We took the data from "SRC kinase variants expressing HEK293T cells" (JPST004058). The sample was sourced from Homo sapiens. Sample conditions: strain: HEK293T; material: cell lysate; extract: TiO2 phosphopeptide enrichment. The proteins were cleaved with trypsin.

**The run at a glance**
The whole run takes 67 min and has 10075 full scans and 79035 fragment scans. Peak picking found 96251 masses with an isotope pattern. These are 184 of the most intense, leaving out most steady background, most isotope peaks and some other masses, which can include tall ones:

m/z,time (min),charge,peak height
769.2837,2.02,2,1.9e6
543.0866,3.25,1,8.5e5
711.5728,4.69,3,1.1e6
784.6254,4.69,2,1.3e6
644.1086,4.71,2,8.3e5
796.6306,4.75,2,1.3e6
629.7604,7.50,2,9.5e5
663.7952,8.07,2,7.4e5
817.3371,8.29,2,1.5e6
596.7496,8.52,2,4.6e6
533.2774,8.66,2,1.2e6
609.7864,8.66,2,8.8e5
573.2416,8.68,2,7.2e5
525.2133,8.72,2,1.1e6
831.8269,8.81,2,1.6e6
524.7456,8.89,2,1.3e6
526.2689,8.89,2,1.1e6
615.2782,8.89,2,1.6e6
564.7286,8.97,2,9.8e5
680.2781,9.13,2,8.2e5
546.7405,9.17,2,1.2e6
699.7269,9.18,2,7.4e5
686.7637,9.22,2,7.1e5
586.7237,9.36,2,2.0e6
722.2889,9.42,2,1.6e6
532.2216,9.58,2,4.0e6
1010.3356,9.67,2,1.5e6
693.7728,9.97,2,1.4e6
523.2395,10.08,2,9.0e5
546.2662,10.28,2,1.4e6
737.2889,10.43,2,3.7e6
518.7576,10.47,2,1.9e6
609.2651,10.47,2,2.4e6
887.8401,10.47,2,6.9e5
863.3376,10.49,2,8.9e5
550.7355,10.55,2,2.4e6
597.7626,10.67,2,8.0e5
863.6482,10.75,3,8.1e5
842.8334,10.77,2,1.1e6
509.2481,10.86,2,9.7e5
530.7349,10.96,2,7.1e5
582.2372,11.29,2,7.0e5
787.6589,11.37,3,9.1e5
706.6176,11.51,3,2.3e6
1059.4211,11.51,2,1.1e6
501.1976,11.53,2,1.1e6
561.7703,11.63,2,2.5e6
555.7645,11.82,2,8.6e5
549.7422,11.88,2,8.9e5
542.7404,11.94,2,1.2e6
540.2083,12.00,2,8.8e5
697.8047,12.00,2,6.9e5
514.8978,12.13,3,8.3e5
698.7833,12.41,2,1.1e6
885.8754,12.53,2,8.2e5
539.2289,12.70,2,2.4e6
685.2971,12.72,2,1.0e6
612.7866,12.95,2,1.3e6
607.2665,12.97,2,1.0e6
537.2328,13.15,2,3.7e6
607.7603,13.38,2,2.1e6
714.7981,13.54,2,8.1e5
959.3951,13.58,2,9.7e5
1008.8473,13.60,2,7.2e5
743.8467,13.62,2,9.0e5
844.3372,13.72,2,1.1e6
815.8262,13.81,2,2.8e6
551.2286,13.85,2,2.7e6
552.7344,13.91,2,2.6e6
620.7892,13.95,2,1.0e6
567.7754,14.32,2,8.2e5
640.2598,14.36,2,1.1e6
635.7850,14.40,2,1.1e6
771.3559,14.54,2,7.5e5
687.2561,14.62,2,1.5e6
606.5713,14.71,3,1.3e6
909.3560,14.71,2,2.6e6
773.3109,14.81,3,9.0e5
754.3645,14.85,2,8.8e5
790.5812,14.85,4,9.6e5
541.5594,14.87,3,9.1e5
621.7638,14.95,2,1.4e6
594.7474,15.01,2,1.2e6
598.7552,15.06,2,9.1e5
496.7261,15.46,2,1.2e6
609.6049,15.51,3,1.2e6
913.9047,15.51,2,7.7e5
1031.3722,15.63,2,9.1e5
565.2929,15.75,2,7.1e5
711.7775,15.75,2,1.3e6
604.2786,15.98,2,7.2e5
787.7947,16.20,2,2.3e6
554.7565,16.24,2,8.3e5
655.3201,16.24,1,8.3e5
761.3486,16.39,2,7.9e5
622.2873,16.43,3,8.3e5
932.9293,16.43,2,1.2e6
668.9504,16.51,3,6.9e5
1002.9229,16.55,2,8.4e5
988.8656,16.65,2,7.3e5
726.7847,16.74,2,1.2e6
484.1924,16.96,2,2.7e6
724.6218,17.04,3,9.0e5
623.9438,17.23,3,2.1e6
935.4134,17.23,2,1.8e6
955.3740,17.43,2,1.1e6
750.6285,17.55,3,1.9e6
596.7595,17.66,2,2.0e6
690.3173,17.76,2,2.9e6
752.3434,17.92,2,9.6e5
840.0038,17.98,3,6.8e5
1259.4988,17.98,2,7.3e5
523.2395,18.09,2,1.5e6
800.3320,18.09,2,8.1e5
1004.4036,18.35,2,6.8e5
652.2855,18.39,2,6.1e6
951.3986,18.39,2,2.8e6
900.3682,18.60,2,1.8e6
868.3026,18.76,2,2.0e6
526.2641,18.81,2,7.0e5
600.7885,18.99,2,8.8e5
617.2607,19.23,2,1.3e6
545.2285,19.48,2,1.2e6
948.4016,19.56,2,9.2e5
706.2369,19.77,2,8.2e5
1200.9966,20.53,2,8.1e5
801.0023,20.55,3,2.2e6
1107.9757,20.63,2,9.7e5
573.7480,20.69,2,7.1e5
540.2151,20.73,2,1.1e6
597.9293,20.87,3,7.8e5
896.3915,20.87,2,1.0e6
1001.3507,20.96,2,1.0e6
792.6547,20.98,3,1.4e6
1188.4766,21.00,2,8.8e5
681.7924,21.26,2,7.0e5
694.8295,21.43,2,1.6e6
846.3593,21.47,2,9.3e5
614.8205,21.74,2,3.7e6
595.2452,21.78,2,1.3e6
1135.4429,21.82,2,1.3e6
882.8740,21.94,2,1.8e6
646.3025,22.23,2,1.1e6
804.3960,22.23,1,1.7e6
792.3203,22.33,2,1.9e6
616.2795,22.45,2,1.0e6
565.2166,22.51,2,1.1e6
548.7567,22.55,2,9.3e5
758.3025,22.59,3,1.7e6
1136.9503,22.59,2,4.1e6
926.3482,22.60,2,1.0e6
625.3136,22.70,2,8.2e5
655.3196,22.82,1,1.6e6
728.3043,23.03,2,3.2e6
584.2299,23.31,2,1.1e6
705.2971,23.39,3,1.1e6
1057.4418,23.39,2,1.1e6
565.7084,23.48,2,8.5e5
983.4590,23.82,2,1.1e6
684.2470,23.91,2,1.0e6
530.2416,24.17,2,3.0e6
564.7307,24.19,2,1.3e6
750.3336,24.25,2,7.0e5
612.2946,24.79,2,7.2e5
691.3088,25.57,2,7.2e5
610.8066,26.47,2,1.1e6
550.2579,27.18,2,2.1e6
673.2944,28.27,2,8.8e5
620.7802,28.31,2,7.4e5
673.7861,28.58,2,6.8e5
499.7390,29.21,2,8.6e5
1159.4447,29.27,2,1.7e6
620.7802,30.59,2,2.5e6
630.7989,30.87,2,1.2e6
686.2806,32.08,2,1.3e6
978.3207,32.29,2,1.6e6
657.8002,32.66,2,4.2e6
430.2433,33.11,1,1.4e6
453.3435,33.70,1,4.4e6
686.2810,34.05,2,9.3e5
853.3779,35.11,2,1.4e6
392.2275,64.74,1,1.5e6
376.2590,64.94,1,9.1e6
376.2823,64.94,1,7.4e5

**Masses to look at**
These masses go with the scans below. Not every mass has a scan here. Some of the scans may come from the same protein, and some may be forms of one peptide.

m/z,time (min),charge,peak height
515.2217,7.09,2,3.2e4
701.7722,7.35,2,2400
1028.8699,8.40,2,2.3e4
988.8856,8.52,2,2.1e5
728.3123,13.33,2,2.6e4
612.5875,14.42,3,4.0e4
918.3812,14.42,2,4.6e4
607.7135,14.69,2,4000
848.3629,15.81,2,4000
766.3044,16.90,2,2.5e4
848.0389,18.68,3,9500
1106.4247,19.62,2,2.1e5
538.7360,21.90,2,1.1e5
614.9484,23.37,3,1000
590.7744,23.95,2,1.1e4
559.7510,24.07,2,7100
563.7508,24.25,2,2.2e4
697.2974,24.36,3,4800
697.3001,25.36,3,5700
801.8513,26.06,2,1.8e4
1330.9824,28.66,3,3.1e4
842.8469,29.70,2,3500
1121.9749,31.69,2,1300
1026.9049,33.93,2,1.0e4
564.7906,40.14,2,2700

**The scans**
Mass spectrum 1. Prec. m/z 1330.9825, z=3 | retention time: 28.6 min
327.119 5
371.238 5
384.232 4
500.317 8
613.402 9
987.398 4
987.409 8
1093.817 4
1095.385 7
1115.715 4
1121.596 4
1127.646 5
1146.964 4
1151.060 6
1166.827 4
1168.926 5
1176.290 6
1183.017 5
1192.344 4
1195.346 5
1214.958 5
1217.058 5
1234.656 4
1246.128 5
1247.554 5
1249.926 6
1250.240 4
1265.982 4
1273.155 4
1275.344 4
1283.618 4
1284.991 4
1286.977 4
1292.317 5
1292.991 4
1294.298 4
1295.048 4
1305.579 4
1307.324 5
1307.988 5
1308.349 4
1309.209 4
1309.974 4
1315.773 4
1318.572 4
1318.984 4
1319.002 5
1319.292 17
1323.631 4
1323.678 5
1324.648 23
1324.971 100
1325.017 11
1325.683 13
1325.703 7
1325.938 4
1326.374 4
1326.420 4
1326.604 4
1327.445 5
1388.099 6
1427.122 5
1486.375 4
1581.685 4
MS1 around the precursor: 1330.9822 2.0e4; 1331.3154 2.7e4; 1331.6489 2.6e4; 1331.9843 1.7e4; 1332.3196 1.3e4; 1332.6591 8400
Interpretation: no reliable match

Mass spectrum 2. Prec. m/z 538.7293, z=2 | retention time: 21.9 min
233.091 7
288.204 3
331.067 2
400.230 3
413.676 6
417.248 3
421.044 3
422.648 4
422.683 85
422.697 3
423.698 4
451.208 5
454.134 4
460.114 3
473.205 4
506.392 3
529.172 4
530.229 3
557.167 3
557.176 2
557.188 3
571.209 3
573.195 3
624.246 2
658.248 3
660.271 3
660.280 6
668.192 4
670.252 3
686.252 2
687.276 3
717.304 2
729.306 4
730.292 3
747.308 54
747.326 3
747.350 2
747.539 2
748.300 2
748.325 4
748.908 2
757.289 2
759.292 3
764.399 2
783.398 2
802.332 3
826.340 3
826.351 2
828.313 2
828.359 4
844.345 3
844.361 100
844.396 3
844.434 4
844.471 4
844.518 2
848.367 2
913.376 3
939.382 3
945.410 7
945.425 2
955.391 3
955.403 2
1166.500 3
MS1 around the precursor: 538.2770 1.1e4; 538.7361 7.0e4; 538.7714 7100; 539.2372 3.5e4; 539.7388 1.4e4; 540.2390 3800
Interpretation: MTPSY(ph)EIR
Confidence in the match: 0.99
Source protein: ATP-dependent RNA helicase A (DHX9, Q08211)
Peak identities: b2 (233.091), y2 (288.204), internal SY(ph) (331.067), y6-H2O++ (413.676), y3 (417.248), y6++ (422.683), internal SY(ph)E (460.114), y7++ (473.205), internal TPSY(ph) (529.172), internal PSY(ph)E (557.167), internal SY(ph)EI (573.195), y4 (660.280), internal PSY(ph)EI (670.252), y5-H2O (729.306), y5-NH3 (730.292), y5 (747.308), y6-H2O (826.351), y6 (844.361), y7 (945.410)

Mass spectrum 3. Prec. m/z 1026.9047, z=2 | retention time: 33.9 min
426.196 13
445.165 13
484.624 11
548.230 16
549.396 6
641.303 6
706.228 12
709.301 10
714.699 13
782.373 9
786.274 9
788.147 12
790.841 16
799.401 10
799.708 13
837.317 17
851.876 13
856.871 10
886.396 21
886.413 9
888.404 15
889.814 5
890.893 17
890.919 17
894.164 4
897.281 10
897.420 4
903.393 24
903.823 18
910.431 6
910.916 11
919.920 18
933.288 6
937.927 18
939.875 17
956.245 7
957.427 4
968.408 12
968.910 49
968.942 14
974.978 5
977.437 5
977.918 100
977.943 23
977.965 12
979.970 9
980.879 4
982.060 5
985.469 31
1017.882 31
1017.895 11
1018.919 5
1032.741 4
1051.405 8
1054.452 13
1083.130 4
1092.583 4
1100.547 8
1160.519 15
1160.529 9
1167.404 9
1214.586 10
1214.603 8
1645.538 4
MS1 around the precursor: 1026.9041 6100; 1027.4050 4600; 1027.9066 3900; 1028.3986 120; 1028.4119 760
Interpretation: SSSMS(ph)S(ph)IDLVSASDDVHR
Confidence in the match: 0.10
Alternative assignments: SSS(ph)MSS(ph)IDLVSASDDVHR, 0.10; S(ph)SSMSS(ph)IDLVSASDDVHR, 0.10; SSS(ph)MS(ph)SIDLVSASDDVHR, 0.10
These differ only in where the modification sits.
Source protein: Ceramide transfer protein (CERT1, Q9Y5P4), if the peptide is right
Peak identities for the first candidate: y5 (641.303), y8 (886.396), y16-H3PO4++ (890.893), y16++ (939.875), prec-H3PO4++ (977.918), y9 (985.469), prec-H2O++ (1017.895), b10 (1167.404)

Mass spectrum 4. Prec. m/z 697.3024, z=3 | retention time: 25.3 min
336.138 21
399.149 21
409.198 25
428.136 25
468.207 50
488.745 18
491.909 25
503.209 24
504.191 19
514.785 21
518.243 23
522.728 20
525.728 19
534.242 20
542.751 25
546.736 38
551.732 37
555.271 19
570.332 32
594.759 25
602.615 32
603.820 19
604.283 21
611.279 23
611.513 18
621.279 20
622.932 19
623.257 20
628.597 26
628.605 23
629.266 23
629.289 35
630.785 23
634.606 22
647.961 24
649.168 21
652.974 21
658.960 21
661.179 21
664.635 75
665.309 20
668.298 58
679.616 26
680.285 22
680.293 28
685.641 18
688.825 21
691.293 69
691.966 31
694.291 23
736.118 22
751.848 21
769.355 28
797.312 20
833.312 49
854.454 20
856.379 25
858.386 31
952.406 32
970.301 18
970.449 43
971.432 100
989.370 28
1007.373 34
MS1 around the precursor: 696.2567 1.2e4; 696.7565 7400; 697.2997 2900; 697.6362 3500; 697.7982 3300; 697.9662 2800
Interpretation: S(ph)TPSHGSVSSLNSTGSLS(ph)PK
Confidence in the match: 0.25
Alternative assignments: ST(ph)PSHGSVSSLNSTGSLS(ph)PK, 0.25; STPSHGS(ph)VSSLNSTGSLS(ph)PK, 0.15; STPS(ph)HGSVSSLNSTGSLS(ph)PK, 0.15
These differ only in where the modification sits.
Source protein: Epidermal growth factor receptor substrate 15-like 1 (EPS15L1, Q9UBC2)
Peak identities for the first candidate: b10++ (504.191), b11-H2O++ (551.732), y6-H3PO4 (570.332), y5 (611.279), y12++ (629.289), prec-H3PO4+++ (664.635), y6 (668.298), prec-H2O+++ (691.293), y7 (769.355), b8 (833.312), y8 (856.379), y9-H2O (952.406), b10-H2O (989.370), b10 (1007.373)

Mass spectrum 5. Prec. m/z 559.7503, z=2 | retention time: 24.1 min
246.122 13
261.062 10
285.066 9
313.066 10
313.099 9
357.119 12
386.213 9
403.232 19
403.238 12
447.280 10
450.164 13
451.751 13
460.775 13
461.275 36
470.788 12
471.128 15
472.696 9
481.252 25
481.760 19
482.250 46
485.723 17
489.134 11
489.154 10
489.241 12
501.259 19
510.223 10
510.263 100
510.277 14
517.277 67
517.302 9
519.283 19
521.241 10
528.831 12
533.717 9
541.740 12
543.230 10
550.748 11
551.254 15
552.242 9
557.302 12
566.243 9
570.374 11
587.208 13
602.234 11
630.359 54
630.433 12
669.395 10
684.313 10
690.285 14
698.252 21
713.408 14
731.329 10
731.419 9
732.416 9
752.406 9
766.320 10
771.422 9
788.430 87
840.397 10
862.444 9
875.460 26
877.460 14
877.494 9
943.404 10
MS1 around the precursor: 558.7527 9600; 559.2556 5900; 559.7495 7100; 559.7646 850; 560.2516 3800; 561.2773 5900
Interpretation: Y(ph)SGTLNLDR
Confidence in the match: 0.95
Source protein: Fatty acid synthase (FASN, P49327)
Peak identities: y3 (403.232), b4-H2O (471.128), b4 (489.134), y4 (517.277), prec-H2O++ (550.748), y5 (630.359), b6-H2O (698.252), y7 (788.430), y8 (875.460)

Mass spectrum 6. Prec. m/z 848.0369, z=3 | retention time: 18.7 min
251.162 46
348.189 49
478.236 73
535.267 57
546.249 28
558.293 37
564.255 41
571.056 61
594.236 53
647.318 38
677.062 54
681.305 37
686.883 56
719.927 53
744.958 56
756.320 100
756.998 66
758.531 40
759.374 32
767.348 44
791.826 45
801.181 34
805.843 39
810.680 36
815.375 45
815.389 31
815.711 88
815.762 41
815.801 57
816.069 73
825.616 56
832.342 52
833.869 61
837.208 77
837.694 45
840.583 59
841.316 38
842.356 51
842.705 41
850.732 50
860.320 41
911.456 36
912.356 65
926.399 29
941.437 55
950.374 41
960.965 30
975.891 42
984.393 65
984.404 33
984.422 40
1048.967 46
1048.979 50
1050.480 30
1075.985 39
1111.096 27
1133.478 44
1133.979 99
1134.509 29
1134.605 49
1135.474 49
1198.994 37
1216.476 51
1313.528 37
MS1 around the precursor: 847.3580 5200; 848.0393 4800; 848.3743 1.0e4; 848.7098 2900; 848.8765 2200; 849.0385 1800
Interpretation: YLANIEQQHGNS(ph)GRNSESESNK
Confidence in the match: 0.35
Alternative assignments: YLANIEQQHGNSGRNSESES(ph)NK, 0.20; YLANIEQQHGNSGRNS(ph)ESESNK, 0.20; YLANIEQQHGNSGRNSES(ph)ESNK, 0.15
These differ only in where the modification sits.
Source protein: Nuclear pore complex protein Nup50 (NUP50, Q9UKX7)
Peak identities for the first candidate: b3 (348.189), y5-H2O (546.249), b5-NH3 (558.293), y5 (564.255), y14++ (791.826), prec-H3PO4+++ (815.375), b7-NH3 (815.389), prec-H3PO4+++ isotope (815.711), prec-NH3+++ (842.356), y17-NH3++ (975.891), y17++ (984.393), b19-H3PO4++ (1048.967), y9 (1050.480), y20++ (1133.478), y20++ isotope (1133.979)

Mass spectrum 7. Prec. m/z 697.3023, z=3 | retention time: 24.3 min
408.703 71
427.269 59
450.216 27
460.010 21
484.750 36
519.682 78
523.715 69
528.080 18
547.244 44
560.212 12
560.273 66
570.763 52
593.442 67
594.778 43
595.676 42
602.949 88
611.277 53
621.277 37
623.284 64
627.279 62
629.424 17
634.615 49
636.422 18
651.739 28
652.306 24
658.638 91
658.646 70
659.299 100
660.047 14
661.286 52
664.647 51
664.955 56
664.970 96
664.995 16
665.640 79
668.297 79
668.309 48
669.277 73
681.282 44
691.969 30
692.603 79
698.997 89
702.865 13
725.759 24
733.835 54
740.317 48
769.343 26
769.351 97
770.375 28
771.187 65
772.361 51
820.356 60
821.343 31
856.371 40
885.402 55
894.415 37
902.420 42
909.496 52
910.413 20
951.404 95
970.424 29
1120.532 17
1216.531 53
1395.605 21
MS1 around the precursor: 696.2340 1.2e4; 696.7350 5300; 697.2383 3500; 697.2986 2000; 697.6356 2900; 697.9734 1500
Interpretation: STPSHGS(ph)VSSLNSTGSLS(ph)PK
Confidence in the match: 0.35
Alternative assignments: STPSHGSVS(ph)SLNSTGSLS(ph)PK, 0.30; STPSHGSVSS(ph)LNSTGSLS(ph)PK, 0.15
These differ only in where the modification sits.
Source protein: Epidermal growth factor receptor substrate 15-like 1 (EPS15L1, Q9UBC2), if the peptide is right
Peak identities for the first candidate: y5 (611.277), b13++ (661.286), prec-H3PO4+++ (664.647), y6 (668.297), b15++ (740.317), y7 (769.351), y8 (856.371), y18-H3PO4++ (902.420), y18++ (951.404), y9 (970.424)

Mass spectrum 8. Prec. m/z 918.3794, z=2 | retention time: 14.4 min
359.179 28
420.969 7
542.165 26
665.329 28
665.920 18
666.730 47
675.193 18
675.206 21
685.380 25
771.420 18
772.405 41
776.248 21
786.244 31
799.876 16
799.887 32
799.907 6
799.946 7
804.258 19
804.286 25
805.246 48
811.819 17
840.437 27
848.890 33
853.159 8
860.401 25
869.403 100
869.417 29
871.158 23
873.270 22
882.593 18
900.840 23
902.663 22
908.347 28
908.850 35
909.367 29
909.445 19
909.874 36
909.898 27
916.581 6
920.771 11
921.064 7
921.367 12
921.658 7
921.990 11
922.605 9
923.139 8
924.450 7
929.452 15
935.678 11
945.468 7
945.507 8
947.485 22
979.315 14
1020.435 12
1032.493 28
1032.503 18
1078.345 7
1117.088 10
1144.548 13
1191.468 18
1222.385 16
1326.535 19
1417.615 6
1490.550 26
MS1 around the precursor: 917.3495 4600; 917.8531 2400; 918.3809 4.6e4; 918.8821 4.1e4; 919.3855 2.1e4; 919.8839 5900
Interpretation: AGY(ph)STDESSSSSLHATR
Confidence in the match: 0.85
Source protein: RNA-binding protein FXR2 (FXR2, P51116)
Peak identities: b5-H2O (542.165), b6 (675.206), y7 (771.420), b7-H2O (786.244), b7 (804.258), y8-H2O (840.437), prec-H3PO4++ (869.403), b8-H2O (873.270), prec-H2O++ (909.367), prec-NH3++ (909.874), y9 (945.468), y10 (1032.503), y11-NH3 (1144.548)

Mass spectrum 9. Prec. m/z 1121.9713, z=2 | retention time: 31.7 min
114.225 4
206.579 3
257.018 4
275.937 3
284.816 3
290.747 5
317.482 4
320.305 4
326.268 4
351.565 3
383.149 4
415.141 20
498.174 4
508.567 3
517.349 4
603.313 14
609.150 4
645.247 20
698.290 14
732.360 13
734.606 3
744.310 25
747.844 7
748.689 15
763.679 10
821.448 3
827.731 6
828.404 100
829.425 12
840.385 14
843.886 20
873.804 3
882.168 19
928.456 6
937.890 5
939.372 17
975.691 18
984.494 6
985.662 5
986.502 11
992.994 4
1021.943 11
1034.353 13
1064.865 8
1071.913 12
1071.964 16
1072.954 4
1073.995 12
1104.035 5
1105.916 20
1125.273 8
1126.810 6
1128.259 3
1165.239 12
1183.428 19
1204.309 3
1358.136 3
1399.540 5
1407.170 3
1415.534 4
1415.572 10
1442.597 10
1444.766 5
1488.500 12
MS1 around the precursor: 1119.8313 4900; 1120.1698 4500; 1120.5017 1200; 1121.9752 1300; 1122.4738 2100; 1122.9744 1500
Interpretation: AENNSEVGASGY(ph)GVPGPTWDR
Confidence in the match: 0.75
Alternative assignments: AENNSEVGAS(ph)GYGVPGPTWDR, 0.15
These differ only in where the modification sits.
Source protein: ATP-dependent RNA helicase A (DHX9, Q08211)
Peak identities for the first candidate: b6 (645.247), b7 (744.310), y7 (828.404), y9 (984.494), y19++ (1021.943), b14 (1415.534), y13 (1442.597)

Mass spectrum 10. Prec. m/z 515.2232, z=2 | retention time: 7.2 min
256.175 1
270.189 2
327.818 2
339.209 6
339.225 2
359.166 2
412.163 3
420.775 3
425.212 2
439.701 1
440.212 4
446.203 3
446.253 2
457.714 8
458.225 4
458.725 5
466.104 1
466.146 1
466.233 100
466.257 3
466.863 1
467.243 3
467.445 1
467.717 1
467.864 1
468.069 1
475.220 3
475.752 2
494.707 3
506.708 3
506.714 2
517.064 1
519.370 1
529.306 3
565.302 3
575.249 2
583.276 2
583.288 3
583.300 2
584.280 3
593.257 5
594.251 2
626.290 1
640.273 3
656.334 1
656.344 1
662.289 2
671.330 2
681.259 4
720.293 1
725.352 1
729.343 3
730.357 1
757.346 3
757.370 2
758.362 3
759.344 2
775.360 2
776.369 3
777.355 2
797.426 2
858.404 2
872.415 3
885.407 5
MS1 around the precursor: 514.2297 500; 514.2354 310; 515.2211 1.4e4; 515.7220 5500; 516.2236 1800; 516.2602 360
Interpretation: RLS(ph)EDSSR
Confidence in the match: 0.99
Source protein: Protein Mis18-alpha (MIS18A, Q9NYP9)
Peak identities: b2 (270.189), b3-H3PO4 (339.209), y4-H2O (446.203), prec-H3PO4++ (466.233), prec-NH3++ (506.708), y5-H2O (575.249), b5-H3PO4 (583.288), y5 (593.257), b5 (681.259), b7-H3PO4 (757.346), y7-H3PO4 (775.360)

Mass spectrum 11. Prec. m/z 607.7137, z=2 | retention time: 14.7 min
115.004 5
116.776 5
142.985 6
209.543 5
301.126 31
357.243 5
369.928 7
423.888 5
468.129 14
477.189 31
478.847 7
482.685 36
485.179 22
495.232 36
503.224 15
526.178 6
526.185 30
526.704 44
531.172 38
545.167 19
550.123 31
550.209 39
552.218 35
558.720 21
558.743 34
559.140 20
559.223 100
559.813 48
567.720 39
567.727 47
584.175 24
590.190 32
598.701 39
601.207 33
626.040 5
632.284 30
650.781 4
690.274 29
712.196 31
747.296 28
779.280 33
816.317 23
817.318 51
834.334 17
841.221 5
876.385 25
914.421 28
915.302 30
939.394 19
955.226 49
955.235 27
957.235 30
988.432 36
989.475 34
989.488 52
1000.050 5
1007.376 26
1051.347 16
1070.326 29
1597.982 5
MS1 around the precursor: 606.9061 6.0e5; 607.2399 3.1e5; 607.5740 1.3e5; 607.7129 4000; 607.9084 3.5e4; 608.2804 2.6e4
Interpretation: YHS(ph)DEY(ph)IK
Confidence in the match: 0.98
Source protein: Histone deacetylase 2 (HDAC2, Q92769)
Peak identities: b2 (301.126), b3 (468.129), y7-H3PO4++ (477.189), b4-H3PO4 (485.179), y3 (503.224), y7++ (526.178), prec-H3PO4++ (558.720), prec-H2O++ (598.701), b5 (712.196), y5 (747.296), y6-H3PO4 (816.317), b6 (955.226), y7 (1051.347)

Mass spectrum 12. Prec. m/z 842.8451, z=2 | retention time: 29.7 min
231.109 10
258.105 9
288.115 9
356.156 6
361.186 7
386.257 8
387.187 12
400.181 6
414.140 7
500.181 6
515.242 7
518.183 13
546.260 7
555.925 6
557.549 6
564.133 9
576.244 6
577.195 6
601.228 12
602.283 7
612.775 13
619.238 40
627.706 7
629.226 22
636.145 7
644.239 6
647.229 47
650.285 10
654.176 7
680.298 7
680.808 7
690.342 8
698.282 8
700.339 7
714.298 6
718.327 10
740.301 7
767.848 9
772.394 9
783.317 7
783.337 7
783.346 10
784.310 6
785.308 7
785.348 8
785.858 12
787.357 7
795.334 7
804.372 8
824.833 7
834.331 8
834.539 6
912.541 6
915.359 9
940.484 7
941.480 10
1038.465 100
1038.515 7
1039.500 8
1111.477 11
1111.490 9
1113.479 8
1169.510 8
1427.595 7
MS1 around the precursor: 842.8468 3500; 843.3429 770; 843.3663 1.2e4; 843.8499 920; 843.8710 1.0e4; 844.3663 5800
Interpretation: EESDWPASGSSS(ph)PLR
Confidence in the match: 0.60
Alternative assignments: EESDWPASGSS(ph)SPLR, 0.15; EESDWPASGS(ph)SSPLR, 0.10
These differ only in where the modification sits.
Source protein: PHD finger protein 23 (PHF23, Q9BUL5)
Peak identities for the first candidate: internal PASGS (400.181), y11++ (612.775), a5 (619.238), b5-H2O (629.226), b5 (647.229), y8-H3PO4 (772.394), y7 (783.337), prec-NH3++ (834.331), y10-H3PO4 (940.484), y10 (1038.465)

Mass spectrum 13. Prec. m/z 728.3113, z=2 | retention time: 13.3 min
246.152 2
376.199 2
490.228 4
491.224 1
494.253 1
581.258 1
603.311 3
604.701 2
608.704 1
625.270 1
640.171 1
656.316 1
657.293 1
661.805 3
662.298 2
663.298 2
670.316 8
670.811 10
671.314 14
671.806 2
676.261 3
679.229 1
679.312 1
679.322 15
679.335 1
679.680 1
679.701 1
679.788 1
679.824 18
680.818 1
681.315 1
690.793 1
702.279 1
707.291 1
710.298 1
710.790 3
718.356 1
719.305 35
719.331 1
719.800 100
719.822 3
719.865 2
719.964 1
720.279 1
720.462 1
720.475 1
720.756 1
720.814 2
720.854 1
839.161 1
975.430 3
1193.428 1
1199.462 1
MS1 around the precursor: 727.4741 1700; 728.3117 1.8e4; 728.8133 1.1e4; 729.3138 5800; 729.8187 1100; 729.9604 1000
Interpretation: QKGS(ph)EENLDEAR
Confidence in the match: 0.90
Source protein: Alpha-adducin (ADD1, P35611)
Peak identities: y2 (246.152), y4 (490.228), y5 (603.311), prec-H3PO4++ (679.322), prec-H2O++ (719.305), prec-NH3++ (719.800), y8 (975.430), b10-NH3 (1193.428), y10 (1199.462)

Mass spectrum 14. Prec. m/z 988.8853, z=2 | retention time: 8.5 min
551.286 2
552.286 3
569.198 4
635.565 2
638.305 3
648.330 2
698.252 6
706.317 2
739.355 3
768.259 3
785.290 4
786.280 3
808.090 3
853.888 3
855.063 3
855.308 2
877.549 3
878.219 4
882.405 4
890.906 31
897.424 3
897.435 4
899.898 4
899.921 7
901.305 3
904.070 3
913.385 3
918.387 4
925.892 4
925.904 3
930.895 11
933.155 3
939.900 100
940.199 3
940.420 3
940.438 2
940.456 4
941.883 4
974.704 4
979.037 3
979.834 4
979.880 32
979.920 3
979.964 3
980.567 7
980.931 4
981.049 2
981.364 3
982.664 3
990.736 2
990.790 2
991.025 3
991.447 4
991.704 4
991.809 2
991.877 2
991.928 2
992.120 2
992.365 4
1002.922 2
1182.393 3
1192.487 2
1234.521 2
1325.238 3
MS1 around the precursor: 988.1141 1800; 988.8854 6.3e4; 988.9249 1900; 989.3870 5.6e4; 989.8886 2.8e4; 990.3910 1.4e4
Interpretation: S(ph)RTGSESS(ph)QTGTSTTSSR
Confidence in the match: 0.40
Alternative assignments: SRTGS(ph)ESS(ph)QTGTSTTSSR, 0.15; SRT(ph)GSESS(ph)QTGTSTTSSR, 0.10
These differ only in where the modification sits.
Source protein: Eukaryotic translation initiation factor 4B (EIF4B, P23588), if the peptide is right
Peak identities for the first candidate: y5 (551.286), b5 (569.198), y6 (638.305), b6 (698.252), y7 (739.355), b7-NH3 (768.259), b7 (785.290), y9 (897.424), prec-H3PO4++ (939.900), prec-H2O++ (979.880), y11 (1192.487)

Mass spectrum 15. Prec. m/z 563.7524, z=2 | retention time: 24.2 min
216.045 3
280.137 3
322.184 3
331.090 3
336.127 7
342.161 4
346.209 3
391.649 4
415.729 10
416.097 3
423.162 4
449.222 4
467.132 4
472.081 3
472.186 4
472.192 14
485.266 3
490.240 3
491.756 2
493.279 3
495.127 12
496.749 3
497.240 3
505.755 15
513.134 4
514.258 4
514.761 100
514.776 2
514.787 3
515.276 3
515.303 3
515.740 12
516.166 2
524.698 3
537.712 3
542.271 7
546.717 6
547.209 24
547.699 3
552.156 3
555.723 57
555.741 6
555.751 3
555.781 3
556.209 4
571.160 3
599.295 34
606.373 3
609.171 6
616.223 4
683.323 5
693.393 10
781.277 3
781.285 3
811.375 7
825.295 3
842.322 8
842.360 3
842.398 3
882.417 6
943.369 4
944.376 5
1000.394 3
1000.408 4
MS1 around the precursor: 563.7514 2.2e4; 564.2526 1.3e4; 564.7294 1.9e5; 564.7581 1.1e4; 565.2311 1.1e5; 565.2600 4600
Interpretation: S(ph)EHSLFQAK
Confidence in the match: 0.99
Source protein: Neuron navigator 1 (NAV1, Q8NEY1)
Peak identities: b3-H3PO4 (336.127), b6-H3PO4++ (342.161), y3 (346.209), y7++ (415.729), b3-H2O (416.097), b4-H3PO4 (423.162), y4 (493.279), prec-H3PO4++ (514.761), y5 (606.373), b5-H2O (616.223), b6-H3PO4 (683.323), y6 (693.393), b6 (781.285), b7-H3PO4 (811.375), b8-H3PO4 (882.417)

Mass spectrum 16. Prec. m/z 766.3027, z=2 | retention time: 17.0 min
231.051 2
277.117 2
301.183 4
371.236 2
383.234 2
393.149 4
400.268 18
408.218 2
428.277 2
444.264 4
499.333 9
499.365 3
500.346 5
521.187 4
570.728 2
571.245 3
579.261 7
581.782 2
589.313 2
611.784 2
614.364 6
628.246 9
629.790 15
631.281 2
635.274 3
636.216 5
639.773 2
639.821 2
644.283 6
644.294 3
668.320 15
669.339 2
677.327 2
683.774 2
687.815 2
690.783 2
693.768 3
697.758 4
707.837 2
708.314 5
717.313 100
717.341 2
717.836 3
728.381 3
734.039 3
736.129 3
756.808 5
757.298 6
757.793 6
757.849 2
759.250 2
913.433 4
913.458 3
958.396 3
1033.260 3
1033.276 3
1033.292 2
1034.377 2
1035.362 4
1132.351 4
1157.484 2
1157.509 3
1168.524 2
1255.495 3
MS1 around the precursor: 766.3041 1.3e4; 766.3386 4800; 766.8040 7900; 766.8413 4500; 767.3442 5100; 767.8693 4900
Interpretation: FEDEDS(ph)DDVPRK
Confidence in the match: 0.99
Source protein: RNA-binding protein 25 (RBM25, P49756)
Peak identities: b2 (277.117), y3-NH3 (383.234), y3 (400.268), y4 (499.333), b4 (521.187), y9++ (570.728), y10-H3PO4++ (579.261), y5 (614.364), y10++ (628.246), b5 (636.216), y11-H2O++ (683.774), prec-H3PO4++ (717.313), prec-H2O++ (757.298), prec-NH3++ (757.793), y8-H3PO4 (913.433), b8 (1033.260), b9-H3PO4 (1034.377), b9 (1132.351), y10-H3PO4 (1157.509), y10 (1255.495)

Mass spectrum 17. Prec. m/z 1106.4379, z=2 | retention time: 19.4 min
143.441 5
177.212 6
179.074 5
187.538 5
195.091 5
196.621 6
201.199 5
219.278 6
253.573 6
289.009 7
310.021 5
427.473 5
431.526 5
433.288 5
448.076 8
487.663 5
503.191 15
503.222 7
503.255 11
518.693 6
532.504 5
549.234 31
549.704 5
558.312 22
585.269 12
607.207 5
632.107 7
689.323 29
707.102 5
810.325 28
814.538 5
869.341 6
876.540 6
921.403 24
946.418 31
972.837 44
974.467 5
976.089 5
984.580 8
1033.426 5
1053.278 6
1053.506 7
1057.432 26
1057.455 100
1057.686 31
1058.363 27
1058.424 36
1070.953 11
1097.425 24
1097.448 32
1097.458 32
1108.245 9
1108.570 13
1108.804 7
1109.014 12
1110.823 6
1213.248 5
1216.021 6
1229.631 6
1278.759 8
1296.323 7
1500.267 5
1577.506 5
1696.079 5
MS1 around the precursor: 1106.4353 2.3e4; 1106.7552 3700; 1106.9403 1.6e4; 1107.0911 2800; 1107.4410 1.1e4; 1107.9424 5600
Interpretation: ENS(ph)GPVEN(deam)GVSDQEGEEQAR
Confidence in the match: 0.40
Source protein: Gem-associated protein 5 (GEMIN5, Q8TEQ6), if the peptide is right
Peak identities: y4 (503.255), y6 (689.323), b8-H3PO4 (810.325), y8 (946.418), prec-H3PO4++ (1057.455), prec-H2O++ (1097.425)

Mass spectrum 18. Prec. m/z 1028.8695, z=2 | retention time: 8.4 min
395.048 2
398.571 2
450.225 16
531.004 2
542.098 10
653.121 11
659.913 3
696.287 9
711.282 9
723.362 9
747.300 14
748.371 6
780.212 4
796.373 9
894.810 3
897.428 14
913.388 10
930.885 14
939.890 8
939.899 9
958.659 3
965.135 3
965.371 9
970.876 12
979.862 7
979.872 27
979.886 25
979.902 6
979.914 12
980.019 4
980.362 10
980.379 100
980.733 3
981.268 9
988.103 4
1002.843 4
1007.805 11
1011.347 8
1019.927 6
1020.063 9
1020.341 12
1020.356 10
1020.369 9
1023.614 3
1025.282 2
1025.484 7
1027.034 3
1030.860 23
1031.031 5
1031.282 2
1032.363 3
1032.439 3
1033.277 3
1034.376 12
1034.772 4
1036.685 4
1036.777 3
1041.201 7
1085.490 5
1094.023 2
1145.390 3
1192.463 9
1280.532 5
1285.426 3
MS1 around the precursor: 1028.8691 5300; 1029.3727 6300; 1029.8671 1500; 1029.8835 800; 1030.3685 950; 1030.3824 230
Interpretation: S(ph)RTGS(ph)ESS(ph)QTGTSTTSSR
Confidence in the match: 0.30
Alternative assignments: S(ph)RTGSES(ph)S(ph)QTGTSTTSSR, 0.25; S(ph)RT(ph)GSESS(ph)QTGTSTTSSR, 0.10; SRT(ph)GS(ph)ESS(ph)QTGTSTTSSR, 0.05
These differ only in where the modification sits.
Source protein: Eukaryotic translation initiation factor 4B (EIF4B, P23588), if the peptide is right
Peak identities for the first candidate: y4 (450.225), y8 (796.373), y9 (897.428), prec-H3PO4++ (979.872), prec-NH3++ (1020.356), y10 (1025.484), y11 (1192.463)

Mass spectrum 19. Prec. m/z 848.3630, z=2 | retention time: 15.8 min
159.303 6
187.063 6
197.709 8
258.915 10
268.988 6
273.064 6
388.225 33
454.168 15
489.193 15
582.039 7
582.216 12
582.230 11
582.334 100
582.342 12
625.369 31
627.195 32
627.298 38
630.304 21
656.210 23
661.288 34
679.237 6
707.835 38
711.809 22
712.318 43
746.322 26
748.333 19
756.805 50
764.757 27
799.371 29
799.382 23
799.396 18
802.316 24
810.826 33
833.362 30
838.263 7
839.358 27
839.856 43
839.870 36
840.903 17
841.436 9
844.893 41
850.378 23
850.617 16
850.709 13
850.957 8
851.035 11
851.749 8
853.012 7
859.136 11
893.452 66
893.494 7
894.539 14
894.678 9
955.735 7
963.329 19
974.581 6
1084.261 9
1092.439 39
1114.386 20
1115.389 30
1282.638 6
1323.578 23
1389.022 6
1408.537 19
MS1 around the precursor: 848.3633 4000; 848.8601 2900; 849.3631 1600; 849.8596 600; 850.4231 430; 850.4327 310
Interpretation: SDATNY(ph)ASHSPPVNR
Confidence in the match: 0.90
Source protein: AMSH-like protease (STAMBPL1, Q96FJ0)
Peak identities: y3 (388.225), b5 (489.193), y5 (582.334), y11++ (661.288), y12++ (711.809), prec-H3PO4++ (799.371), prec-H2O++ (839.358), prec-NH3++ (839.856), y8 (893.452), b10 (1114.386)

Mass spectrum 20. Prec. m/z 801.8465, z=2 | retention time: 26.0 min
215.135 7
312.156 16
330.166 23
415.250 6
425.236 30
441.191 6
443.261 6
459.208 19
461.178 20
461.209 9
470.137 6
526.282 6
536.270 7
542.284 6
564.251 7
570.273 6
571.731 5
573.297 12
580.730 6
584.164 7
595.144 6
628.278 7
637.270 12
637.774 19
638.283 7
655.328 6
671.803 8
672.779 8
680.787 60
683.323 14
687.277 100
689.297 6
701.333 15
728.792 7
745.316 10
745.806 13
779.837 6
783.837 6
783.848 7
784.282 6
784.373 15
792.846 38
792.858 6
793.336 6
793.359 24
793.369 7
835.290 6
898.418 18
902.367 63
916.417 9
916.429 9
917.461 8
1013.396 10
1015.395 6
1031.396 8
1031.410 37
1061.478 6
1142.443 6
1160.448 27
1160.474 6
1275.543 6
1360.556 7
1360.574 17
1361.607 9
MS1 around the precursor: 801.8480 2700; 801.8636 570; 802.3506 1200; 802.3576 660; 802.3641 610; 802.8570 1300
Interpretation: LESLEETNPEY(ph)AK
Confidence in the match: 0.90
Source protein: Zinc finger protein 318 (ZNF318, Q5VUA4)
Peak identities: b3-H2O (312.156), b3 (330.166), b4-H2O (425.236), internal ESLE (459.208), y3 (461.178), y9-H2O++ (571.731), y9++ (580.730), y10++ (637.270), y11++ (680.787), b6-H2O (683.323), y5 (687.277), b6 (701.333), y12++ (745.316), b7-H2O (784.373), prec-H2O++ (792.846), prec-NH3++ (793.336), b8-H2O (898.418), y7 (902.367), b8 (916.429), y8-H2O (1013.396), y8 (1031.410), y9-H2O (1142.443), y9 (1160.448), y11 (1360.574)

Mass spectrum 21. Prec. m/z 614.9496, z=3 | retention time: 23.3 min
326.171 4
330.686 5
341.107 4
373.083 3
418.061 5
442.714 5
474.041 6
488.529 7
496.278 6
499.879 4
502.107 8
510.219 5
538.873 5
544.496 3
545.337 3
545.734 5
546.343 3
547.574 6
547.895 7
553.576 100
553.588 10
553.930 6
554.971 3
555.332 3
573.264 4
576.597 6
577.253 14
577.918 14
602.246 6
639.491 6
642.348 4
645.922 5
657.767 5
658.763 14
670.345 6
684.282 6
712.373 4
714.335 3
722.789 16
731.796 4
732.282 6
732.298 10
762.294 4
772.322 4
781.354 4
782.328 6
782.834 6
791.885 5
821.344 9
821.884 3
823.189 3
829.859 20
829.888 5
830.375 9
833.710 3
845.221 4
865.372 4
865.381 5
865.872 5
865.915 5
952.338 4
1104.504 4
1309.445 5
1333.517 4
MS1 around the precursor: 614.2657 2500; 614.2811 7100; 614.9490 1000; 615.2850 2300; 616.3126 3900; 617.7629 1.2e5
Interpretation: IAPVENDNSY(ph)DELKR
Confidence in the match: 0.80
Alternative assignments: IAPVENDNS(ph)YDELKR, 0.10
These differ only in where the modification sits.
Source protein: Proteasome activator complex subunit 4 (PSME4, Q14997)
Peak identities for the first candidate: y5++ (330.686), y4 (545.337), y14+++ (577.253), y5-H2O (642.348), y10-NH3++ (658.763), y11-H2O++ (722.789), y11++ (731.796), y12-H2O++ (772.322), y13-NH3++ (821.344), y13++ (829.859), y14++ (865.372), y14++ isotope (865.872), y10 (1333.517)

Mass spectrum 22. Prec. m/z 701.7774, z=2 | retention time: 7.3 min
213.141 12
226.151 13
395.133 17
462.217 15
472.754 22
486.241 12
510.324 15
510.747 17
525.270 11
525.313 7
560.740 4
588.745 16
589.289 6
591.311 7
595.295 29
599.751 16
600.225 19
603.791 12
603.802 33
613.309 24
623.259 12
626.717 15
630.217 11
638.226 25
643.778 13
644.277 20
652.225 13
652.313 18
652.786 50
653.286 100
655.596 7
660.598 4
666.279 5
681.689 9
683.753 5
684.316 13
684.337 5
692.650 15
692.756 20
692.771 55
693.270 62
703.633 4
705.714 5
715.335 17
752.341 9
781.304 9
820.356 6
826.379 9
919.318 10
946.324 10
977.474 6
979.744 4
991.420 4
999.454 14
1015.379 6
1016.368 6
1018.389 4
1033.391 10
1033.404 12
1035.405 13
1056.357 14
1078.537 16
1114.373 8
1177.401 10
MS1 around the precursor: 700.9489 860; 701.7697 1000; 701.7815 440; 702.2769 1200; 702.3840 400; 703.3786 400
Interpretation: KPSGDS(ph)QPSS(ph)PR
Confidence in the match: 0.40
Alternative assignments: KPS(ph)GDSQPSS(ph)PR, 0.30; KPSGDS(ph)QPS(ph)SPR, 0.10; KPS(ph)GDSQPS(ph)SPR, 0.05
These differ only in where the modification sits.
Source protein: Rho GTPase-activating protein 39 (ARHGAP39, Q9C0H5)
Peak identities for the first candidate: b2 (226.151), y5-H3PO4 (525.270), y11-H3PO4++ (588.745), y5 (623.259), b6 (652.225), prec-H3PO4++ (652.786), prec-H2O++ (692.771), prec-NH3++ (693.270), b10-H3PO4 (1033.404), y10 (1177.401)

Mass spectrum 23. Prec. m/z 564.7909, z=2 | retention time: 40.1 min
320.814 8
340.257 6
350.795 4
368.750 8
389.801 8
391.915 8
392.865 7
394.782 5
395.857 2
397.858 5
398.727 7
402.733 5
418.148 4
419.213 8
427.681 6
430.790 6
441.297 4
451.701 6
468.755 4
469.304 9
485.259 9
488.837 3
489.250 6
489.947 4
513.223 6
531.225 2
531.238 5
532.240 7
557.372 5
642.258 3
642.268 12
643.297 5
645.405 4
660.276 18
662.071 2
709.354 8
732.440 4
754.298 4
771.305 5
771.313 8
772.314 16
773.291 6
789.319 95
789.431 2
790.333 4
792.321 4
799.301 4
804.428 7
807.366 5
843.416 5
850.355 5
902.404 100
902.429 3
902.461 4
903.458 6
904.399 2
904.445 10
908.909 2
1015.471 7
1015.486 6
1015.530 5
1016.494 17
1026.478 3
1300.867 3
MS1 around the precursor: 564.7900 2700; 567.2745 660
Interpretation: LLLEEIY(ph)R
Confidence in the match: 0.99
Source protein: RNA 3'-terminal phosphate cyclase-like protein (RCL1, Q9Y2P8)
Peak identities: b3 (340.257), y2 (418.148), y6++ (451.701), b4 (469.304), internal LLEE (485.259), y3-H2O (513.223), y3 (531.238), y4-H2O (642.268), y4 (660.276), y5-H2O (771.305), y5 (789.319), y6 (902.404), y7 (1015.486)

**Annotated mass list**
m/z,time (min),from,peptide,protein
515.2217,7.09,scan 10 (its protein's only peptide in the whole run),RLS(ph)EDSSR,MIS18A (rests on one peptide)
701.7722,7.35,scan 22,KPSGDS(ph)QPSS(ph)PR (site uncertain),ARHGAP39
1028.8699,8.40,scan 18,S(ph)RTGS(ph)ESS(ph)QTGTSTTSSR (only a guess),"EIF4B, if the peptide is right"
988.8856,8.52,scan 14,S(ph)RTGSESS(ph)QTGTSTTSSR (only a guess),"EIF4B, if the peptide is right"
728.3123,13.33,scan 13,QKGS(ph)EENLDEAR,ADD1
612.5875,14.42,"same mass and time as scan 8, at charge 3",AGY(ph)STDESSSSSLHATR,FXR2
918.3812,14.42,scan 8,AGY(ph)STDESSSSSLHATR,FXR2
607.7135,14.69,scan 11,YHS(ph)DEY(ph)IK,HDAC2
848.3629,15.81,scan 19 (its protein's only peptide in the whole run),SDATNY(ph)ASHSPPVNR,STAMBPL1 (rests on one peptide)
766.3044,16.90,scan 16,FEDEDS(ph)DDVPRK,RBM25
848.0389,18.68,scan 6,YLANIEQQHGNS(ph)GRNSESESNK (site uncertain),NUP50
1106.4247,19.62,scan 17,ENS(ph)GPVEN(deam)GVSDQEGEEQAR (only a guess),"GEMIN5, if the peptide is right"
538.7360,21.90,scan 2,MTPSY(ph)EIR,DHX9
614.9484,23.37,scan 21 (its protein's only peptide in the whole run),IAPVENDNSY(ph)DELKR (site uncertain),PSME4 (rests on one peptide)
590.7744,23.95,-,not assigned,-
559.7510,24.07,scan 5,Y(ph)SGTLNLDR,FASN
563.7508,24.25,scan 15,S(ph)EHSLFQAK,NAV1
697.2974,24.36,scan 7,STPSHGS(ph)VSSLNSTGSLS(ph)PK (only a guess),"EPS15L1, if the peptide is right"
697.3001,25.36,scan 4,S(ph)TPSHGSVSSLNSTGSLS(ph)PK (site uncertain),EPS15L1
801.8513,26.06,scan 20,LESLEETNPEY(ph)AK,ZNF318
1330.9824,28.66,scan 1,not assigned,-
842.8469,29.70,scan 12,EESDWPASGSSS(ph)PLR (site uncertain),PHF23
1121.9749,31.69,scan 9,AENNSEVGASGY(ph)GVPGPTWDR (site uncertain),DHX9
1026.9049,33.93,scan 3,SSSMS(ph)S(ph)IDLVSASDDVHR (only a guess),"CERT1, if the peptide is right"
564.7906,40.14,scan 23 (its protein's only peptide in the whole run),LLLEEIY(ph)R,RCL1 (rests on one peptide)

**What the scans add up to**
- Scans 2 and 9: 2 peptides of ATP-dependent RNA helicase A (DHX9, Q08211). These scans cover residues 17-24 and 121-141 of its 1270 residues.